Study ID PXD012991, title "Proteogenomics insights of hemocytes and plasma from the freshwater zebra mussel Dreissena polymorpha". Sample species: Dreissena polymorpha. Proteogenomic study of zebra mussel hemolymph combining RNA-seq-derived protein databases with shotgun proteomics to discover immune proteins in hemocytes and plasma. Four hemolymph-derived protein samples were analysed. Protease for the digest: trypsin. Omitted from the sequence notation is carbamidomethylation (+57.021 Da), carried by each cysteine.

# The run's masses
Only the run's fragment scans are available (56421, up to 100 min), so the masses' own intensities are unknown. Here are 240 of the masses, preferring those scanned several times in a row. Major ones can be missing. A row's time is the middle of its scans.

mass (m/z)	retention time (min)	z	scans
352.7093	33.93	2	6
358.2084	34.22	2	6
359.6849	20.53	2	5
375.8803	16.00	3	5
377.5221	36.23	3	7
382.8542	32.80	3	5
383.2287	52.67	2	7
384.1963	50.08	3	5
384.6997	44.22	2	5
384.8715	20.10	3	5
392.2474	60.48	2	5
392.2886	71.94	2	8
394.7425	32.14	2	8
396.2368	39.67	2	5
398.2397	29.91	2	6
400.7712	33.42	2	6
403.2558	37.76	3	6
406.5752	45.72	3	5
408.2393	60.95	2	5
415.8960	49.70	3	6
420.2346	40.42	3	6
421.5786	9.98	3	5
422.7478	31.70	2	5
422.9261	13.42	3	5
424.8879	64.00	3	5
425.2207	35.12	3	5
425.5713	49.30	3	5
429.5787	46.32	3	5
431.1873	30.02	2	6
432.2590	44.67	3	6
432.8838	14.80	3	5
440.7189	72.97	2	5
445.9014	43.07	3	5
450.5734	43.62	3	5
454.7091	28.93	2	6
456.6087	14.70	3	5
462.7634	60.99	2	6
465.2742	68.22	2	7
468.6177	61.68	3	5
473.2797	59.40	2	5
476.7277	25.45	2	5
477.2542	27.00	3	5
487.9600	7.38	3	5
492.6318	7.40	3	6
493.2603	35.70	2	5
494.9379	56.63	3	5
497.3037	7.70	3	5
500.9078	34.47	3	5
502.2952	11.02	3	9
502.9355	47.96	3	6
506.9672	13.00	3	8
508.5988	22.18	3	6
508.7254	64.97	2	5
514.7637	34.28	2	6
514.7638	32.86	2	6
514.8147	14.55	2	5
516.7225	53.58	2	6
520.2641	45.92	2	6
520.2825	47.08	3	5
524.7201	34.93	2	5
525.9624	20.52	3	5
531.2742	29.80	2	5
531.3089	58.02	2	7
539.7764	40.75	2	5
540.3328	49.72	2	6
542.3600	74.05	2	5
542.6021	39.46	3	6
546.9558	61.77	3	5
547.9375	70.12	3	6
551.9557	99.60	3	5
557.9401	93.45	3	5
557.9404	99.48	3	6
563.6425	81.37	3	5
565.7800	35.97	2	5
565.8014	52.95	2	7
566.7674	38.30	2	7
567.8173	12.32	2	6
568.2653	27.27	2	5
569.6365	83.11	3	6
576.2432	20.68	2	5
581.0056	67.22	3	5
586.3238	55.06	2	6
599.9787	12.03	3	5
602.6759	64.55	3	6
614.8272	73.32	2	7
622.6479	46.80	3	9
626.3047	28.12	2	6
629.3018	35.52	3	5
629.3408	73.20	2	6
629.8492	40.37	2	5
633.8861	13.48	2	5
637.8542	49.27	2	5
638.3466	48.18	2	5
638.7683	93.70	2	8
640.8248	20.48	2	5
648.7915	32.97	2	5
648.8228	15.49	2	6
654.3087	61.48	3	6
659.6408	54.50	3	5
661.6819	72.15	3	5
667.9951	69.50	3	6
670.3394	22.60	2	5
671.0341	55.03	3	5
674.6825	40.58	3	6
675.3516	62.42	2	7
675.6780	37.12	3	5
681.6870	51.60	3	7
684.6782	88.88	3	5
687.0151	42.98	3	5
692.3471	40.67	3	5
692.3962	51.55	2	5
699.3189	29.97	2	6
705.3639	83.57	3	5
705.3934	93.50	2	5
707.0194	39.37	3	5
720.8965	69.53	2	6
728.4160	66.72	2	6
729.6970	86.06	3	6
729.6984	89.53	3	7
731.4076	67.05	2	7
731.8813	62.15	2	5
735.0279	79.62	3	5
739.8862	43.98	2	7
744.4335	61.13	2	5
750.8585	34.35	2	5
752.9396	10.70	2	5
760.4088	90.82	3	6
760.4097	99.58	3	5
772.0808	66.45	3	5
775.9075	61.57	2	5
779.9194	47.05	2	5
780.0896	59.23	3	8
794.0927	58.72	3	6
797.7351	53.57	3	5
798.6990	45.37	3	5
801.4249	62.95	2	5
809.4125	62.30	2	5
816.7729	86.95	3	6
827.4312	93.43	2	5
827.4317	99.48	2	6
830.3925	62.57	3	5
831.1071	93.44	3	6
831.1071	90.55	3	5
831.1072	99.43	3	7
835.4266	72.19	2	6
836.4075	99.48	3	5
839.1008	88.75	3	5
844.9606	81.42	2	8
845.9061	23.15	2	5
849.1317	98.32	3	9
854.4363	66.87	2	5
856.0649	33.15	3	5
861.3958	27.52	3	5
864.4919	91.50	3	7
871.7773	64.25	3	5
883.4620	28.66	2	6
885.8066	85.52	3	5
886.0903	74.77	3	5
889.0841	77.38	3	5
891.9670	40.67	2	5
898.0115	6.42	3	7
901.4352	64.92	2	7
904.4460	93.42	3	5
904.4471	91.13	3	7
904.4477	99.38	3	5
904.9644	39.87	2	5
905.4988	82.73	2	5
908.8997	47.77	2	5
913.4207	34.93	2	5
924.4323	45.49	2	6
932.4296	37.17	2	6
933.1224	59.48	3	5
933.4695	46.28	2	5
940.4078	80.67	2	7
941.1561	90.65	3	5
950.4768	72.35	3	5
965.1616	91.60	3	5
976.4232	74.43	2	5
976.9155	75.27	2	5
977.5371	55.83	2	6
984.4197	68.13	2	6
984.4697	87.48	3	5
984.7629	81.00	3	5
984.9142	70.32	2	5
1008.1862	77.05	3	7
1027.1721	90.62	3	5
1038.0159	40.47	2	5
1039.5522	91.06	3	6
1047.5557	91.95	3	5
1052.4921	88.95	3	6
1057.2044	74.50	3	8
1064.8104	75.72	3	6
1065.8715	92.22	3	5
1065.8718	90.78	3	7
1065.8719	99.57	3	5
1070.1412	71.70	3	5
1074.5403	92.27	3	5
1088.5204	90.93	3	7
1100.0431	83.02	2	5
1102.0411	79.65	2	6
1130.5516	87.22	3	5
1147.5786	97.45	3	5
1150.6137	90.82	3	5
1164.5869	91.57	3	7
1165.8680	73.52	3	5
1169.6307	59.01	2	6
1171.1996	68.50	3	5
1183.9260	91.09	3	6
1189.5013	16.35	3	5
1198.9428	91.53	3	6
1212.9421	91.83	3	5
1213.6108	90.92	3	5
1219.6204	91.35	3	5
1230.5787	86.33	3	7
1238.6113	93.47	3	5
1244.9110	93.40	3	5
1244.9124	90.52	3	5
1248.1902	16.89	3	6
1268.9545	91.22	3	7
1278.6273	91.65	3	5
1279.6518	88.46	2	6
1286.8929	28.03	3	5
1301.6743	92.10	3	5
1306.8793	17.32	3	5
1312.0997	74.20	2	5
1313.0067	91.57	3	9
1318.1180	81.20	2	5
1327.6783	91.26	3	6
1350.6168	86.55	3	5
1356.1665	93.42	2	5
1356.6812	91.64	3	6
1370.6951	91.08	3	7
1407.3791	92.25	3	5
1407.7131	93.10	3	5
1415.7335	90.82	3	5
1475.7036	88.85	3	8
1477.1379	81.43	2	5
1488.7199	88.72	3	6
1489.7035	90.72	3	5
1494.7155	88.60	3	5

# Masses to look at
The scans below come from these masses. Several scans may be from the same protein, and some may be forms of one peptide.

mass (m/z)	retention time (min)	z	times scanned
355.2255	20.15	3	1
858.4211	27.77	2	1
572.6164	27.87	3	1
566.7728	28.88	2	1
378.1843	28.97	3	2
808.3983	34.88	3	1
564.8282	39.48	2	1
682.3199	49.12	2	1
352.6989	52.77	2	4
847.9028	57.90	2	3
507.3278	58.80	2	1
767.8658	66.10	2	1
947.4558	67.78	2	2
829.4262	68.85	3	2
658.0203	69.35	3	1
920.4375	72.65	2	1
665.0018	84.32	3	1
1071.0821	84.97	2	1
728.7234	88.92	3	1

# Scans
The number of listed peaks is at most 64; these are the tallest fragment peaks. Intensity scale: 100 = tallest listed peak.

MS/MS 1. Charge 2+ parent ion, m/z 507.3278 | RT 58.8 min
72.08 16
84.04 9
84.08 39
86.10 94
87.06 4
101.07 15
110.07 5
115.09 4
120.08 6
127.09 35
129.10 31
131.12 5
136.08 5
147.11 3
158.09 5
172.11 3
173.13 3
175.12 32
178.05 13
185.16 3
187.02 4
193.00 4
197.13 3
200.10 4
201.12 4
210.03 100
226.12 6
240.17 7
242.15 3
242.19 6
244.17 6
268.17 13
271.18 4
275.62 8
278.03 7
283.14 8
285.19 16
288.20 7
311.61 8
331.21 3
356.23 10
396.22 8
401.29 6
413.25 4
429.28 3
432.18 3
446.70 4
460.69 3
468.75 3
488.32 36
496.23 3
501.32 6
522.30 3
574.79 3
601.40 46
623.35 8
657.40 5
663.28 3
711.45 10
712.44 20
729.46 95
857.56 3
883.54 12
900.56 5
Assignments:
  175.12 y1 +R
  288.20 y2 +L
  401.29 y3 +L
  488.32 y4 +S
  601.40 y5 +L
  729.46 y6 +Q
  900.56 y7 +K(+43.01)
  285.19 b2 +LK(+43.01)
  413.25 b3 +Q
  158.09 y1-NH3
  271.18 y2-NH3
  711.45 y6-H2O
  712.44 y6-NH3
  356.23 y6-H2O^2
  883.54 y7-NH3
  268.17 b2-NH3
  396.22 b3-NH3
  173.13 internal LS-CO
  201.12 internal LS
  242.15 internal QL
  84.04 immonium Q-NH3
  86.10 immonium L/I
  101.07 immonium Q
Leading candidate: LK(+43.01)QLSLLR (85%)
Protein: Uncharacterized protein (DPMN_194383, A0A9D3Y057)

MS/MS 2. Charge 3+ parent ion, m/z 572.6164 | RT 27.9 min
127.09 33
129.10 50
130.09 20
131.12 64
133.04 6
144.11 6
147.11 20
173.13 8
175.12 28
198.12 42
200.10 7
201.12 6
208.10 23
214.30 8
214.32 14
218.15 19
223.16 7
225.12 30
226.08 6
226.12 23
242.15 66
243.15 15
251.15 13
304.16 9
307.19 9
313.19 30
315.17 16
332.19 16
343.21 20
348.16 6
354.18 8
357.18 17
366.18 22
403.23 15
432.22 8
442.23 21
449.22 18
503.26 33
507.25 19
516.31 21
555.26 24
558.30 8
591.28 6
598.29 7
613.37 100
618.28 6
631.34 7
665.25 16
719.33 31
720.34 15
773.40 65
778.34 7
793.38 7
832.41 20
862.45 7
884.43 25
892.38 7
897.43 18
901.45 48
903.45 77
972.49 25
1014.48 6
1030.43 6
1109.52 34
Assignments:
  147.11 y1 +K
  218.15 y2 +A
  332.19 y3 +N
  516.31 y5 +AI
  631.34 y6 +D
  897.43 y8 +HE
  449.22 y8^2
  1109.52 y10 +PD
  555.26 y10^2
  242.15 b2 +LQ
  357.18 b3 +D
  304.16 b5^2 +IH
  129.10 y1-H2O
  130.09 y1-NH3
  201.12 y2-NH3
  315.17 y3-NH3
  225.12 b2-NH3
  366.18 internal DIH
  665.25 internal PDHEDA
Leading candidate: LQDIHPDHEDAINAK (99%)
Protein: Uncharacterized protein (DPMN_194383, A0A9D3Y057)

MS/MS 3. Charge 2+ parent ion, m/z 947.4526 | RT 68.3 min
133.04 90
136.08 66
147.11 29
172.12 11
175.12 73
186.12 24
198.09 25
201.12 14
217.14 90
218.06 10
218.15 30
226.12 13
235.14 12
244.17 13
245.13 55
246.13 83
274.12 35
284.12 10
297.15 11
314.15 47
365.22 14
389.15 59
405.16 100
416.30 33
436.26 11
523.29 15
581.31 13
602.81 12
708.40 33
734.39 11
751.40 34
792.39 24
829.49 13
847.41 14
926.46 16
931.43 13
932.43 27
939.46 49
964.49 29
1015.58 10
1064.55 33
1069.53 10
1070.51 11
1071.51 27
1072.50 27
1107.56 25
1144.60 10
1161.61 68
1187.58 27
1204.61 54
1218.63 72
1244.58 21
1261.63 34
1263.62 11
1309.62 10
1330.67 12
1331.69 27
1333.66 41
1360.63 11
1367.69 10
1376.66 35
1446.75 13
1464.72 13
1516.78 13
Assignments:
  147.11 y1 +K
  218.15 y2 +A
  365.22 y3 +F
  436.26 y4 +A
  523.29 y5 +S
  751.40 y7 +GK(+43.01)
  1107.56 y10 +PCV
  1204.61 y11 +P
  602.81 y11^2
  1261.63 y12 +G
  1376.66 y13 +D
  245.13 b2 +MI
  405.16 b3 +C
  201.12 y2-NH3
  734.39 y7-NH3
  1187.58 y11-NH3
  217.14 a2
  389.15 internal CID
  133.04 immonium C(cam)
Leading candidate: MICIDGPPCVGK(+43.01)SAFAK (85%)
Protein: Deoxynucleoside kinase domain-containing protein (DPMN_063211, A0A9D4CB94)

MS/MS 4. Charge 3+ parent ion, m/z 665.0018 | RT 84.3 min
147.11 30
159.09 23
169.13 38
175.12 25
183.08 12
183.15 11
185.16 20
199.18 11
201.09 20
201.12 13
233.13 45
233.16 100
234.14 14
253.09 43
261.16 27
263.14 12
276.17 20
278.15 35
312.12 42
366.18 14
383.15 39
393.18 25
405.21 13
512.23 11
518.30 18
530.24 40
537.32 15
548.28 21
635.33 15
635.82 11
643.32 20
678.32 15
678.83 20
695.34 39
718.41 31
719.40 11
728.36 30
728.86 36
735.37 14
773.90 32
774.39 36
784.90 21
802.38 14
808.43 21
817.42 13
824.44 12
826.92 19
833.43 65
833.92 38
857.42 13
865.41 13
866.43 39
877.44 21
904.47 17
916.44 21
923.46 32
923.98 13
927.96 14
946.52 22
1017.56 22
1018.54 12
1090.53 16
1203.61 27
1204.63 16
Assignments:
  147.11 y1 +K
  278.15 y2 +M
  393.18 y3 +D
  530.24 y4 +H
  643.32 y5 +I
  916.44 y7 +SW
  773.90 y12^2
  923.46 y15^2 +LAD
  261.16 b2 +FL
  865.41 b7
  512.23 y4-H2O
  233.16 a2
  366.18 internal IHD
  159.09 immonium W
  774.39 y12^2 iso1
Leading candidate: FLADFRDLVSWIHDMK (90%)
Protein: Uncharacterized protein (DPMN_194383, A0A9D3Y057)

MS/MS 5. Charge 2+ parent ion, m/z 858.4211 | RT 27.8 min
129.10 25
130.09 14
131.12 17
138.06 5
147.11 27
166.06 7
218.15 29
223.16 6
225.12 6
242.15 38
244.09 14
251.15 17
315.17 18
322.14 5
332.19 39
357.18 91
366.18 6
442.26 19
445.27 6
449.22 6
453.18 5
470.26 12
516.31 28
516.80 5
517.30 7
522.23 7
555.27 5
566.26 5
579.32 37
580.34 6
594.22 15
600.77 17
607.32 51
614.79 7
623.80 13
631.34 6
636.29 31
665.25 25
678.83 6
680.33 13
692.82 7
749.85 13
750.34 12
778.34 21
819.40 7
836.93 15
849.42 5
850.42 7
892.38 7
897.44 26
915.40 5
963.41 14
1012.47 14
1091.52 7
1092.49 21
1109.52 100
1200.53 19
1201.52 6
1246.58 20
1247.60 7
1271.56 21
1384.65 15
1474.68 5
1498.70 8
The same neutral mass as scan 2, in a different charge state and at about the same time. Shared peaks include scan 2's y2, y3, y5, y6, y8, y8^2, y10 and y10^2.
Assignments:
  147.11 y1 +K
  218.15 y2 +A
  332.19 y3 +N
  445.27 y4 +I
  516.31 y5 +A
  631.34 y6 +D
  897.44 y8 +HE
  449.22 y8^2
  1012.47 y9 +D
  1109.52 y10 +P
  555.27 y10^2
  1246.58 y11 +H
  623.80 y11^2
  680.33 y12^2 +I
  1474.68 y13 +D
  242.15 b2 +LQ
  357.18 b3 +D
  470.26 b4 +I
  607.32 b5 +H
  819.40 b7 +PD
  1200.53 b10 +HED
  600.77 b10^2
  1271.56 b11 +A
  636.29 b11^2
  1384.65 b12 +I
  692.82 b12^2
  1498.70 b13 +N
  749.85 b13^2
  129.10 y1-H2O
  130.09 y1-NH3
  315.17 y3-NH3
  1091.52 y10-H2O
  1092.49 y10-NH3
  614.79 y11-H2O^2
  225.12 b2-NH3
  442.26 a4
  579.32 a5
  849.42 p-H2O^2
  223.16 internal IH-CO
  244.09 internal QD
  251.15 internal IH
  366.18 internal DIH
  594.22 internal PDHED
  665.25 internal PDHEDA
Leading candidate: LQDIHPDHEDAINAK (99%)
Protein: Uncharacterized protein (DPMN_194383, A0A9D3Y057)

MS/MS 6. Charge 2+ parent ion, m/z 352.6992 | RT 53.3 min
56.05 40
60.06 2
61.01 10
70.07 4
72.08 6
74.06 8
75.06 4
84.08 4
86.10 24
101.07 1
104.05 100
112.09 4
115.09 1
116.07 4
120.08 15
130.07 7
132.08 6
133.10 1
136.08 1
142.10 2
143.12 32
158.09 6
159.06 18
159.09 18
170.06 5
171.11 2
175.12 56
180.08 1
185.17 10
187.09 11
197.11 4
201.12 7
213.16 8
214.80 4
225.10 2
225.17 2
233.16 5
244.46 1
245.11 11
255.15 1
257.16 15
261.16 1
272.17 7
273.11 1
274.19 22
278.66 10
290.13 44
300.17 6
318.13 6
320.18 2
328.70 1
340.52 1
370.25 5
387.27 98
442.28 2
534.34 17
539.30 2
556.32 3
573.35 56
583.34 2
Assignments: nothing assigned
Leading candidate: unidentified

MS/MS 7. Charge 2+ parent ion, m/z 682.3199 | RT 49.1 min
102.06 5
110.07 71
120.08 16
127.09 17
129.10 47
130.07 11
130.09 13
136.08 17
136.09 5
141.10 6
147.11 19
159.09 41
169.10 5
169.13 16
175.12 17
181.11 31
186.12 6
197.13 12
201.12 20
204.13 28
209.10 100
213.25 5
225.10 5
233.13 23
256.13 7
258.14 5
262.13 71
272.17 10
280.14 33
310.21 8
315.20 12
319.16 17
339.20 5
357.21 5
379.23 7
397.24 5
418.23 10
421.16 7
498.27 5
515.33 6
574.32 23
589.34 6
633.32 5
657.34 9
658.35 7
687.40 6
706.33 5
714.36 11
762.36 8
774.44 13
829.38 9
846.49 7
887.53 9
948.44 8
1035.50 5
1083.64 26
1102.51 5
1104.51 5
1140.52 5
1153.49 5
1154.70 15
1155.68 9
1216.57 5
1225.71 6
Assignments:
  147.11 y1 +K
  204.13 y2 +G
  657.34 y6
  714.36 y7 +G
  829.38 y8 +D
  1102.51 y10 +CI
  421.16 b3 +M(+15.99)IC
  129.10 y1-H2O
  130.09 y1-NH3
  186.12 y2-H2O
  197.13 b2-CH4SO
  233.13 a2
Leading candidate: M(+15.99)ICIDGPPCVGK at M+1 (90%)
Protein: Deoxynucleoside kinase domain-containing protein (DPMN_063211, A0A9D4CB94)

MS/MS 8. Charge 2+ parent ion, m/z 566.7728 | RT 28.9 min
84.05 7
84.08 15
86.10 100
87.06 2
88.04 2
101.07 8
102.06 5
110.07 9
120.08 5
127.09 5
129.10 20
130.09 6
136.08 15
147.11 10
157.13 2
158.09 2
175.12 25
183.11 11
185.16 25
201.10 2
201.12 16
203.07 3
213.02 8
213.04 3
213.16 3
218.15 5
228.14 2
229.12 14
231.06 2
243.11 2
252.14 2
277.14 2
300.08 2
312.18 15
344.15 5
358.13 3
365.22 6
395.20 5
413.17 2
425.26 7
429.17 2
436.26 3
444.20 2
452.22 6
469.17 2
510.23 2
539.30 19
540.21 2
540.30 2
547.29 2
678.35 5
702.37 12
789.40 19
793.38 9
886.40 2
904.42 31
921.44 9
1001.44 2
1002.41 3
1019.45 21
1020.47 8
Assignments:
  175.12 y1 +R
  312.18 y2 +H
  425.26 y3 +L
  539.30 y4 +N
  702.37 y5 +Y
  789.40 y6 +S
  395.20 y6^2
  904.42 y7 +D
  1019.45 y8 +D
  510.23 y8^2
  229.12 b2 +LD
  344.15 b3 +D
  158.09 y1-NH3
  444.20 y7-NH3^2
  1001.44 y8-H2O
  413.17 b4-H2O
  201.12 a2
  203.07 internal DS
  228.14 internal NL
  231.06 internal DD
  86.10 immonium L/I
  87.06 immonium N
  88.04 immonium D
  110.07 immonium H
  136.08 immonium Y
Leading candidate: LDDSYNLHR (99%)
Protein: Uncharacterized protein (DPMN_194383, A0A9D3Y057)

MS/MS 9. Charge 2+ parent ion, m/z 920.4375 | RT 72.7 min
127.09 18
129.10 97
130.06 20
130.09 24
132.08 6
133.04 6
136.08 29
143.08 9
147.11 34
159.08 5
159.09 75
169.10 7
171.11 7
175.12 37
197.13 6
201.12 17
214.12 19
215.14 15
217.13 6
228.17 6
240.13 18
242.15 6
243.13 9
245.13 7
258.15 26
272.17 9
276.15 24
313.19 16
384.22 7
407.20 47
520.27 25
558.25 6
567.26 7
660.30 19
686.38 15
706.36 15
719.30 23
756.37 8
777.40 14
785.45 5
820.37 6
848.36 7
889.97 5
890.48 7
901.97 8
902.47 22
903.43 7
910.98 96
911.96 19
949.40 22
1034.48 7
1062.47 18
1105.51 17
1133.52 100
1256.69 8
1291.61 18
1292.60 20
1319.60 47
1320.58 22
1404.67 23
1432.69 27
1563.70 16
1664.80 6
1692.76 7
Assignments:
  147.11 y1 +K
  276.15 y2 +E
  407.20 y3 +M
  520.27 y4 +I
  706.36 y5 +W
  777.40 y6 +A
  890.48 y7 +I
  719.30 b6
  848.36 b7 +E
  949.40 b8 +T
  1062.47 b9 +I
  1133.52 b10 +A
  567.26 b10^2
  1319.60 b11 +W
  660.30 b11^2
  1432.69 b12 +I
  1563.70 b13 +M
  1692.76 b14 +E
  129.10 y1-H2O
  130.09 y1-NH3
  258.15 y2-H2O
  558.25 b10-H2O^2
  197.13 internal TI-H2O
  215.14 internal TI
  217.13 internal IM-CO
  245.13 internal IM
  159.09 immonium W
Leading candidate: FNRDADETIAWIMEK at M+1 (99%)
Protein: Uncharacterized protein (DPMN_194383, A0A9D3Y057)

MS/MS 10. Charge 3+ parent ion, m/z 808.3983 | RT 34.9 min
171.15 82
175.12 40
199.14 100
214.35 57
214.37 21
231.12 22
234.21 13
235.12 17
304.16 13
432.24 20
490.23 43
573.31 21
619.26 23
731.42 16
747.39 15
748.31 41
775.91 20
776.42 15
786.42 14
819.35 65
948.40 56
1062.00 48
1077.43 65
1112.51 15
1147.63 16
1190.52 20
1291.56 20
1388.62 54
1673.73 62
Assignments:
  175.12 y1 +R
  304.16 y2 +E
  490.23 y4 +GE
  619.26 y5 +E
  748.31 y6 +E
  819.35 y7 +A
  948.40 y8 +E
  1077.43 y9 +E
  1190.52 y10 +L
  1291.56 y11 +T
  1388.62 y12 +P
  1673.73 y15 +PST
  1062.00 y19^2
  1112.51 y20^2 +T
  199.14 b2 +VV
  731.42 b7-H2O
  171.15 a2
  235.12 internal HP
Leading candidate: VVTPSKHPSTPTLEEAEEGEER at M+1 (99%)
Protein: Rab-GAP TBC domain-containing protein (DPMN_104527, A0A9D4HA60)

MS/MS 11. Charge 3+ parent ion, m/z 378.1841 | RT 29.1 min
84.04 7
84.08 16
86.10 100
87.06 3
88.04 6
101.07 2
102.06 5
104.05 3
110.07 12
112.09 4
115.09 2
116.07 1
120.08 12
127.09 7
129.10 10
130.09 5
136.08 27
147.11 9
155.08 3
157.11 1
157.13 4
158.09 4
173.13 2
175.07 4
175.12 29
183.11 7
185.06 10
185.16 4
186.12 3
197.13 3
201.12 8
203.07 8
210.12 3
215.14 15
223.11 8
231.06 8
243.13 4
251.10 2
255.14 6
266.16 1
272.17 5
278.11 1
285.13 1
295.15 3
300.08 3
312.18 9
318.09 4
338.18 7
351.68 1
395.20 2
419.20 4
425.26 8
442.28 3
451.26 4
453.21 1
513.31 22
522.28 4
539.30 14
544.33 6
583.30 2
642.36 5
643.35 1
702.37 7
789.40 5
Same neutral mass as scan 8, at another charge and at about the same time. The peaks in common include scan 8's y1, y2, y3, y4, y5, y6 and y6^2.
Assignments:
  175.12 y1 +R
  312.18 y2 +H
  425.26 y3 +L
  539.30 y4 +N
  702.37 y5 +Y
  351.68 y5^2
  789.40 y6 +S
  395.20 y6^2
  157.11 y1-H2O
  158.09 y1-NH3
  295.15 y2-NH3
  522.28 y4-NH3
  201.12 a2
  175.07 internal DS-CO
  185.06 internal DS-H2O
  203.07 internal DS
  223.11 internal SY-CO
  231.06 internal DD
  251.10 internal SY
  278.11 internal YN
  300.08 internal DDS-H2O
  318.09 internal DDS
  86.10 immonium L/I
  87.06 immonium N
  88.04 immonium D
  110.07 immonium H
  112.09 immonium R-NH3
  136.08 immonium Y
Leading candidate: LDDSYNLHR (99%)
Protein: Uncharacterized protein (DPMN_194383, A0A9D3Y057)

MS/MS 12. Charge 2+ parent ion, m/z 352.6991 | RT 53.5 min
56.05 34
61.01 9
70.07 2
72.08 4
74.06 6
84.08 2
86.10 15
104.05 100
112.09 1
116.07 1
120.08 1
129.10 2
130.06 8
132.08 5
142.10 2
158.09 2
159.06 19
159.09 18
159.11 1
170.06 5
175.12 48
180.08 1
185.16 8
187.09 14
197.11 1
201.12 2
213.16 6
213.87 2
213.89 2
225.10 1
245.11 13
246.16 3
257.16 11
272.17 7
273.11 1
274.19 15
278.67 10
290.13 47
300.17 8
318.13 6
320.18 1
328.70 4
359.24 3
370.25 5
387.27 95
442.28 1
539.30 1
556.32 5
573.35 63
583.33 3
Assignments: nothing assigned
Leading candidate: unidentified

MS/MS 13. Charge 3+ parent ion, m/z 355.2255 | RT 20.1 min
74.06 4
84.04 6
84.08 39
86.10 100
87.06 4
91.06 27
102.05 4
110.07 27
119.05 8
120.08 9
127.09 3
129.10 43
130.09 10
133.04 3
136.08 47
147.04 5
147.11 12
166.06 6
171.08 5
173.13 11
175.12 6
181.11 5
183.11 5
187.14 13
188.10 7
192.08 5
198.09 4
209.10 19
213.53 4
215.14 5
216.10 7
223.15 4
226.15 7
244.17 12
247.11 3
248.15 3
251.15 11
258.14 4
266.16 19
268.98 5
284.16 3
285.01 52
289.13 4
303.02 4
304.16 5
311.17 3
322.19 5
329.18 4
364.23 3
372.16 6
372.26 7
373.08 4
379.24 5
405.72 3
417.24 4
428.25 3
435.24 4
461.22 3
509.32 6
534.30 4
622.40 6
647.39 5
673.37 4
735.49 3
Assignments:
  147.11 y1 +K
  74.06 y1^2
  244.17 y2 +P
  372.26 y3 +K
  509.32 y4 +H
  622.40 y5 +I
  735.49 y6 +L
  329.18 b3 +LNT
  129.10 y1-H2O
  130.09 y1-NH3
  226.15 y2-H2O
  311.17 b3-H2O
  364.23 internal LIH
  379.24 internal IHK
  84.08 immonium K-NH3
  86.10 immonium L/I
  87.06 immonium N
  110.07 immonium H
Leading candidate: LNTLIHKPK (98%)
Protein: Deoxynucleoside kinase domain-containing protein (DPMN_063211, A0A9D4CB94)

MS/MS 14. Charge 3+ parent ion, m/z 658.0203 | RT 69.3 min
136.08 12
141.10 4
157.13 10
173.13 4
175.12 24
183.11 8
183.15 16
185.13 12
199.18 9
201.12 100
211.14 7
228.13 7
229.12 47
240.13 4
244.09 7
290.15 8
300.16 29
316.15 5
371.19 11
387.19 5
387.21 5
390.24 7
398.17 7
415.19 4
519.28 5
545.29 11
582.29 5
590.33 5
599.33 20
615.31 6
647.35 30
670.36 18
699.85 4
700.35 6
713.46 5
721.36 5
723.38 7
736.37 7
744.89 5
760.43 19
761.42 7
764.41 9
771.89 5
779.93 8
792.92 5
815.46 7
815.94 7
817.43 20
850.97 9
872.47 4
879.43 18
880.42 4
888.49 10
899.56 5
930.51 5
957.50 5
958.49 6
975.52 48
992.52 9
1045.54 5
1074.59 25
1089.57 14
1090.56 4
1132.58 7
Assignments:
  175.12 y1 +R
  390.24 y3 +SK
  519.28 y4 +E
  590.33 y5 +A
  647.35 y6 +G
  760.43 y7 +L
  888.49 y8 +Q
  975.52 y9 +S
  1074.59 y10 +V
  744.89 y13^2 +NEK(+43.01)
  872.47 y16^2 +AAL
  229.12 b2 +DL
  300.16 b3 +A
  371.19 b4 +A
  958.49 y9-NH3
  736.37 y13-NH3^2
  792.92 y14-NH3^2
  201.12 a2
  157.13 internal LA-CO
  185.13 internal LA
  228.13 internal LN
  244.09 internal NE
  415.19 internal NEK(+43.01)
Leading candidate: DLAALNEK(+43.01)VSQLGAESKR (85%)
Protein: Uncharacterized protein (DPMN_194383, A0A9D3Y057)

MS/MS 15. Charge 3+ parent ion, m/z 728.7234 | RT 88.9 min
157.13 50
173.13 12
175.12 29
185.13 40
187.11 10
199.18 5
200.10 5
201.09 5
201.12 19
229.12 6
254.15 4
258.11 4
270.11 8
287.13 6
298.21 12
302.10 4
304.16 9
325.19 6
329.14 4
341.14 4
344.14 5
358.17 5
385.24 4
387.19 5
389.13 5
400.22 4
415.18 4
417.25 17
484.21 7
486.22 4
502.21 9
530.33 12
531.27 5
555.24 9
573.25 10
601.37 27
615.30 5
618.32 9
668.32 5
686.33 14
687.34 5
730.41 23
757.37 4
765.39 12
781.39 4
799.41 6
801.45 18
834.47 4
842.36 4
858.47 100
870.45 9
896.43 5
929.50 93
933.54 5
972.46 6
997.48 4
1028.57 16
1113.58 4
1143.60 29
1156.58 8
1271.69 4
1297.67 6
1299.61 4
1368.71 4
Assignments: nothing assigned
Leading candidate: no peptide assigned

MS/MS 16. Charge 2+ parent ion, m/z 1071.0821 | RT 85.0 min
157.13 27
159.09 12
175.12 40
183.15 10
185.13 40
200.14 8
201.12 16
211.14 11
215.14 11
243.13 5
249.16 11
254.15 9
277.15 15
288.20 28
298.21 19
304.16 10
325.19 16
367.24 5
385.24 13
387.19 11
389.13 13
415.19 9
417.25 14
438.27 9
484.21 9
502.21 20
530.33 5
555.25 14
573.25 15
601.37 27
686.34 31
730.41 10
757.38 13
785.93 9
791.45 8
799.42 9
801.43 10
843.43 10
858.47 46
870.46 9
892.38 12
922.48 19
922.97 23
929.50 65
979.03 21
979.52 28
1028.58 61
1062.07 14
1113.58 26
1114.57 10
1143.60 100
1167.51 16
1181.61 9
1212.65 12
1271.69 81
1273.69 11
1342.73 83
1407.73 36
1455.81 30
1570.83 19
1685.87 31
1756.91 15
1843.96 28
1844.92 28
Assignments:
  175.12 y1 +R
  304.16 y2 +E
  417.25 y3 +L
  530.33 y4 +L
  601.37 y5 +A
  730.41 y6 +E
  858.47 y8 +GA
  929.50 y9 +A
  1028.58 y10 +V
  1143.60 y11 +D
  1271.69 y12 +K
  1342.73 y13 +A
  1455.81 y14 +L
  1570.83 y15 +D
  785.93 y15^2
  1685.87 y16 +D
  843.43 y16^2
  1756.91 y17 +A
  1843.96 y18 +S
  922.48 y18^2
  185.13 b2 +AI
  298.21 b3 +I
  385.24 b4 +S
  686.34 b7 +ADD
  799.42 b8 +L
  870.46 b9 +A
  1113.58 b11 +KD
  1212.65 b12 +V
  367.24 b4-H2O
  438.27 b5-H2O
  157.13 a2
  1062.07 p-H2O^2
  200.14 internal AK
  201.12 internal IS
  215.14 internal LE-CO
  243.13 internal LE
  387.19 internal ISAD
  389.13 internal SADD
Leading candidate: AIISADDLAKDVAGAEALLER (90%)
Protein: Uncharacterized protein (DPMN_194383, A0A9D3Y057)

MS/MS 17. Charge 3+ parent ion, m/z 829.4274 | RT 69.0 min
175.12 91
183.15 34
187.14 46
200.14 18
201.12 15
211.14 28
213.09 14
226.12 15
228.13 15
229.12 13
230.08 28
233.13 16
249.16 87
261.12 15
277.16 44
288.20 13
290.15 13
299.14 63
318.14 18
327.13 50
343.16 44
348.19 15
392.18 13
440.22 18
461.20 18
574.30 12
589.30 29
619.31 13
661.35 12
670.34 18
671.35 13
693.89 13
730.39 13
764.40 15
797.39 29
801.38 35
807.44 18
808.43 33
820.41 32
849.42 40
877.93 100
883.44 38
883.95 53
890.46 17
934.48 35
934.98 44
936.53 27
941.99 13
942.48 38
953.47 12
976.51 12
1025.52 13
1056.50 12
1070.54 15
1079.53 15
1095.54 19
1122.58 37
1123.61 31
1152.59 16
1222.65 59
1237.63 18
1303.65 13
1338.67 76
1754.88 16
Assignments:
  175.12 y1 +R
  290.15 y2 +D
  808.43 y6
  936.53 y7 +K
  1122.58 y9 +AD
  1237.63 y10 +D
  1338.67 y11 +T
  849.42 y14^2 +PYV
  1754.88 y15 +G
  877.93 y15^2
  934.48 y16^2 +I
  277.16 b2 +YL
  392.18 b3 +D
  619.31 b5 +NL
  953.47 b17^2
  249.16 a2
  318.14 internal GPY
  343.16 internal LDN
  934.98 y16^2 iso1
Leading candidate: YLDNLIGPYVTDADKQVYKDR (99%)
Protein: Peptidase S9 prolyl oligopeptidase catalytic domain-containing protein (DPMN_096337, A0A9D4R4M7)

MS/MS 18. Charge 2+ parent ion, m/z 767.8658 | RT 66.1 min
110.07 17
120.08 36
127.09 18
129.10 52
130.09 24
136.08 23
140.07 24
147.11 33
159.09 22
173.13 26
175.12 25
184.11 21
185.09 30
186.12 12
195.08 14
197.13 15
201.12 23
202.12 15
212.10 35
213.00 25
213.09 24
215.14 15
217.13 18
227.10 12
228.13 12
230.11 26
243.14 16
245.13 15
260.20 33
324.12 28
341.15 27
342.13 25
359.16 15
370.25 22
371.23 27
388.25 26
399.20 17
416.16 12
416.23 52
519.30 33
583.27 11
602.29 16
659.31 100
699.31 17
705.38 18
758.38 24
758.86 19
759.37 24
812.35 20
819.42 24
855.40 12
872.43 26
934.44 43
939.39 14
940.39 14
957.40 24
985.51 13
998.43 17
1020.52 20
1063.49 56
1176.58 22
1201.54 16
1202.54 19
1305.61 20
Assignments:
  147.11 y1 +K
  260.20 y2 +L
  388.25 y3 +Q
  519.30 y4 +M
  705.38 y5 +W
  819.42 y6 +N
  934.44 y7 +D
  1063.49 y8 +E
  1176.58 y9 +I
  1305.61 y10 +E
  230.11 b2 +QT
  359.16 b3 +E
  129.10 y1-H2O
  130.09 y1-NH3
  370.25 y3-H2O
  371.23 y3-NH3
  212.10 b2-H2O
  213.09 b2-NH3
  341.15 b3-H2O
  342.13 b3-NH3
  583.27 b5-H2O
  812.35 b7-H2O
  998.43 b8-H2O
  202.12 a2
  758.86 p-H2O^2
  215.14 internal EI-CO
  243.14 internal EI
  416.16 internal DNW
  159.09 immonium W
  759.37 p-H2O^2 iso1
Leading candidate: QTEIEDNWMQLK (99%)
Protein: Uncharacterized protein (DPMN_194383, A0A9D3Y057)

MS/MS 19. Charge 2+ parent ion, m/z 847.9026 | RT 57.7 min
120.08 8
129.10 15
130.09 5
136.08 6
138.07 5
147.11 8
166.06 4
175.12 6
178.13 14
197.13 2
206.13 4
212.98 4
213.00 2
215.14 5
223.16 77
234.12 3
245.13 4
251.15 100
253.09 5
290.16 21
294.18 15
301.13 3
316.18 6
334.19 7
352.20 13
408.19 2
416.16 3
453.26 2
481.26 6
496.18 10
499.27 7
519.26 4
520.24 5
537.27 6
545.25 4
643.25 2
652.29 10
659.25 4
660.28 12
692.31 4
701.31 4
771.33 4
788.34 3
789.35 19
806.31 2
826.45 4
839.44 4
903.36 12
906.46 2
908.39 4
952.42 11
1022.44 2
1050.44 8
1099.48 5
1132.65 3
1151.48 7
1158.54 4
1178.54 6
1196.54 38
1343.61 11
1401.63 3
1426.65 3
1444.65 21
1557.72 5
Assignments:
  147.11 y1 +K
  294.18 y2 +F
  537.27 y4 +QD
  652.29 y5 +D
  789.35 y6 +H
  952.42 y7 +Y
  1099.48 y8 +F
  1196.54 y9 +P
  1343.61 y10 +F
  1444.65 y11 +T
  251.15 b2 +HL
  352.20 b3 +T
  499.27 b4 +F
  906.46 b7 +PFY
  1158.54 b9 +HD
  1401.63 b11 +QD
  701.31 b11^2
  129.10 y1-H2O
  130.09 y1-NH3
  519.26 y4-H2O
  520.24 y4-NH3
  771.33 y6-H2O
  1426.65 y11-H2O
  334.19 b3-H2O
  481.26 b4-H2O
  692.31 b11-H2O^2
  223.16 a2
  197.13 internal LT-H2O
  215.14 internal LT
  245.13 internal FP
  253.09 internal HD
  301.13 internal YH
  408.19 internal PFY
  416.16 internal YHD
  496.18 internal HDQD
  545.25 internal PFYH
  660.28 internal PFYHD
  788.34 internal PFYHDQ
  120.08 immonium F
  136.08 immonium Y
Leading candidate: HLTFPFYHDQDFK (75%)

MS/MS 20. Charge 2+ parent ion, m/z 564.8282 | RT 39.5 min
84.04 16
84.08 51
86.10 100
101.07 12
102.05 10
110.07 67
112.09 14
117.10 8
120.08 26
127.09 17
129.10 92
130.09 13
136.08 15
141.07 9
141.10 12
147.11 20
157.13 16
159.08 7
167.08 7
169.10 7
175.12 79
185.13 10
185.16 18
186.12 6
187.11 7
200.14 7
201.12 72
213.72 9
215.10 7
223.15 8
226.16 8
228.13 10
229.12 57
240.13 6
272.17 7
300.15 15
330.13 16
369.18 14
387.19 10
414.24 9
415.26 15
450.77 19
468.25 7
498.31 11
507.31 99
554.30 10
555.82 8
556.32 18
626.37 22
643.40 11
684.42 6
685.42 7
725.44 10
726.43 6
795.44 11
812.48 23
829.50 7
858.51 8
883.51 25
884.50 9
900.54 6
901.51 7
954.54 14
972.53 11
Assignments:
  175.12 y1 +R
  643.40 y5
  829.50 y7 +SV
  415.26 y7^2
  900.54 y8 +A
  450.77 y8^2
  507.31 y9^2 +L
  229.12 b2 +DL
  300.15 b3 +A
  387.19 b4 +S
  954.54 b9
  498.31 y4-NH3
  626.37 y5-NH3
  725.44 y6-NH3
  812.48 y7-NH3
  883.51 y8-NH3
  369.18 b4-H2O
  468.25 b5-H2O
  201.12 a2
  555.82 p-H2O^2
  556.32 p-NH3^2
  141.07 internal AS-H2O
  157.13 internal LA-CO
  159.08 internal AS
  169.10 internal SV-H2O
  185.13 internal LA
  187.11 internal SV
  200.14 internal VQ-CO
  228.13 internal VQ
  84.04 immonium Q-NH3
  86.10 immonium L/I
  101.07 immonium Q
  112.09 immonium R-NH3
Leading candidate: DLASVQALRR (99%)
Protein: Uncharacterized protein (DPMN_194383, A0A9D3Y057)

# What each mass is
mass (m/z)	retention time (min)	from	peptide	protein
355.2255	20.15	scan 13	LNTLIHKPK	Deoxynucleoside kinase domain-containing protein (A0A9D4CB94)
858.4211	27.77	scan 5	LQDIHPDHEDAINAK	Uncharacterized protein (A0A9D3Y057)
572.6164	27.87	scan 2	LQDIHPDHEDAINAK	Uncharacterized protein (A0A9D3Y057)
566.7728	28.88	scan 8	LDDSYNLHR	Uncharacterized protein (A0A9D3Y057)
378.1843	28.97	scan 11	LDDSYNLHR	Uncharacterized protein (A0A9D3Y057)
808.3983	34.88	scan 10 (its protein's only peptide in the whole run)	VVTPSKHPSTPTLEEAEEGEER at M+1	Rab-GAP TBC domain-containing protein (A0A9D4HA60) (rests on one peptide)
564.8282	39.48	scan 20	DLASVQALRR	Uncharacterized protein (A0A9D3Y057)
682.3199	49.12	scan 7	M(+15.99)ICIDGPPCVGK at M+1	Deoxynucleoside kinase domain-containing protein (A0A9D4CB94)
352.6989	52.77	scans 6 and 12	unlabelled	-
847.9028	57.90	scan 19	HLTFPFYHDQDFK (uncertain)	-
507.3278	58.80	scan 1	LK(+43.01)QLSLLR	Uncharacterized protein (A0A9D3Y057)
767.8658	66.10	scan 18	QTEIEDNWMQLK	Uncharacterized protein (A0A9D3Y057)
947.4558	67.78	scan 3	MICIDGPPCVGK(+43.01)SAFAK	Deoxynucleoside kinase domain-containing protein (A0A9D4CB94)
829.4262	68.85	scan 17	YLDNLIGPYVTDADKQVYKDR	Peptidase S9 prolyl oligopeptidase catalytic domain-containing protein (A0A9D4R4M7)
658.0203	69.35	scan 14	DLAALNEK(+43.01)VSQLGAESKR	Uncharacterized protein (A0A9D3Y057)
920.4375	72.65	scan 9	FNRDADETIAWIMEK at M+1	Uncharacterized protein (A0A9D3Y057)
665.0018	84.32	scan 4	FLADFRDLVSWIHDMK	Uncharacterized protein (A0A9D3Y057)
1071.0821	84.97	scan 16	AIISADDLAKDVAGAEALLER	Uncharacterized protein (A0A9D3Y057)
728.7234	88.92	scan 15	unlabelled	-

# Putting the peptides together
- Scans 1, 2, 4, 5, 8, 9, 11, 14, 16, 18 and 20: 9 peptides of Uncharacterized protein (DPMN_194383, A0A9D3Y057). These scans cover residues 123-130, 143-157, 169-178, 186-230 and 240-285 of its 295 residues.
- Scans 3, 7 and 13: 3 peptides of Deoxynucleoside kinase domain-containing protein (DPMN_063211, A0A9D4CB94). These scans cover residues 73-89 and 119-127 of its 397 residues.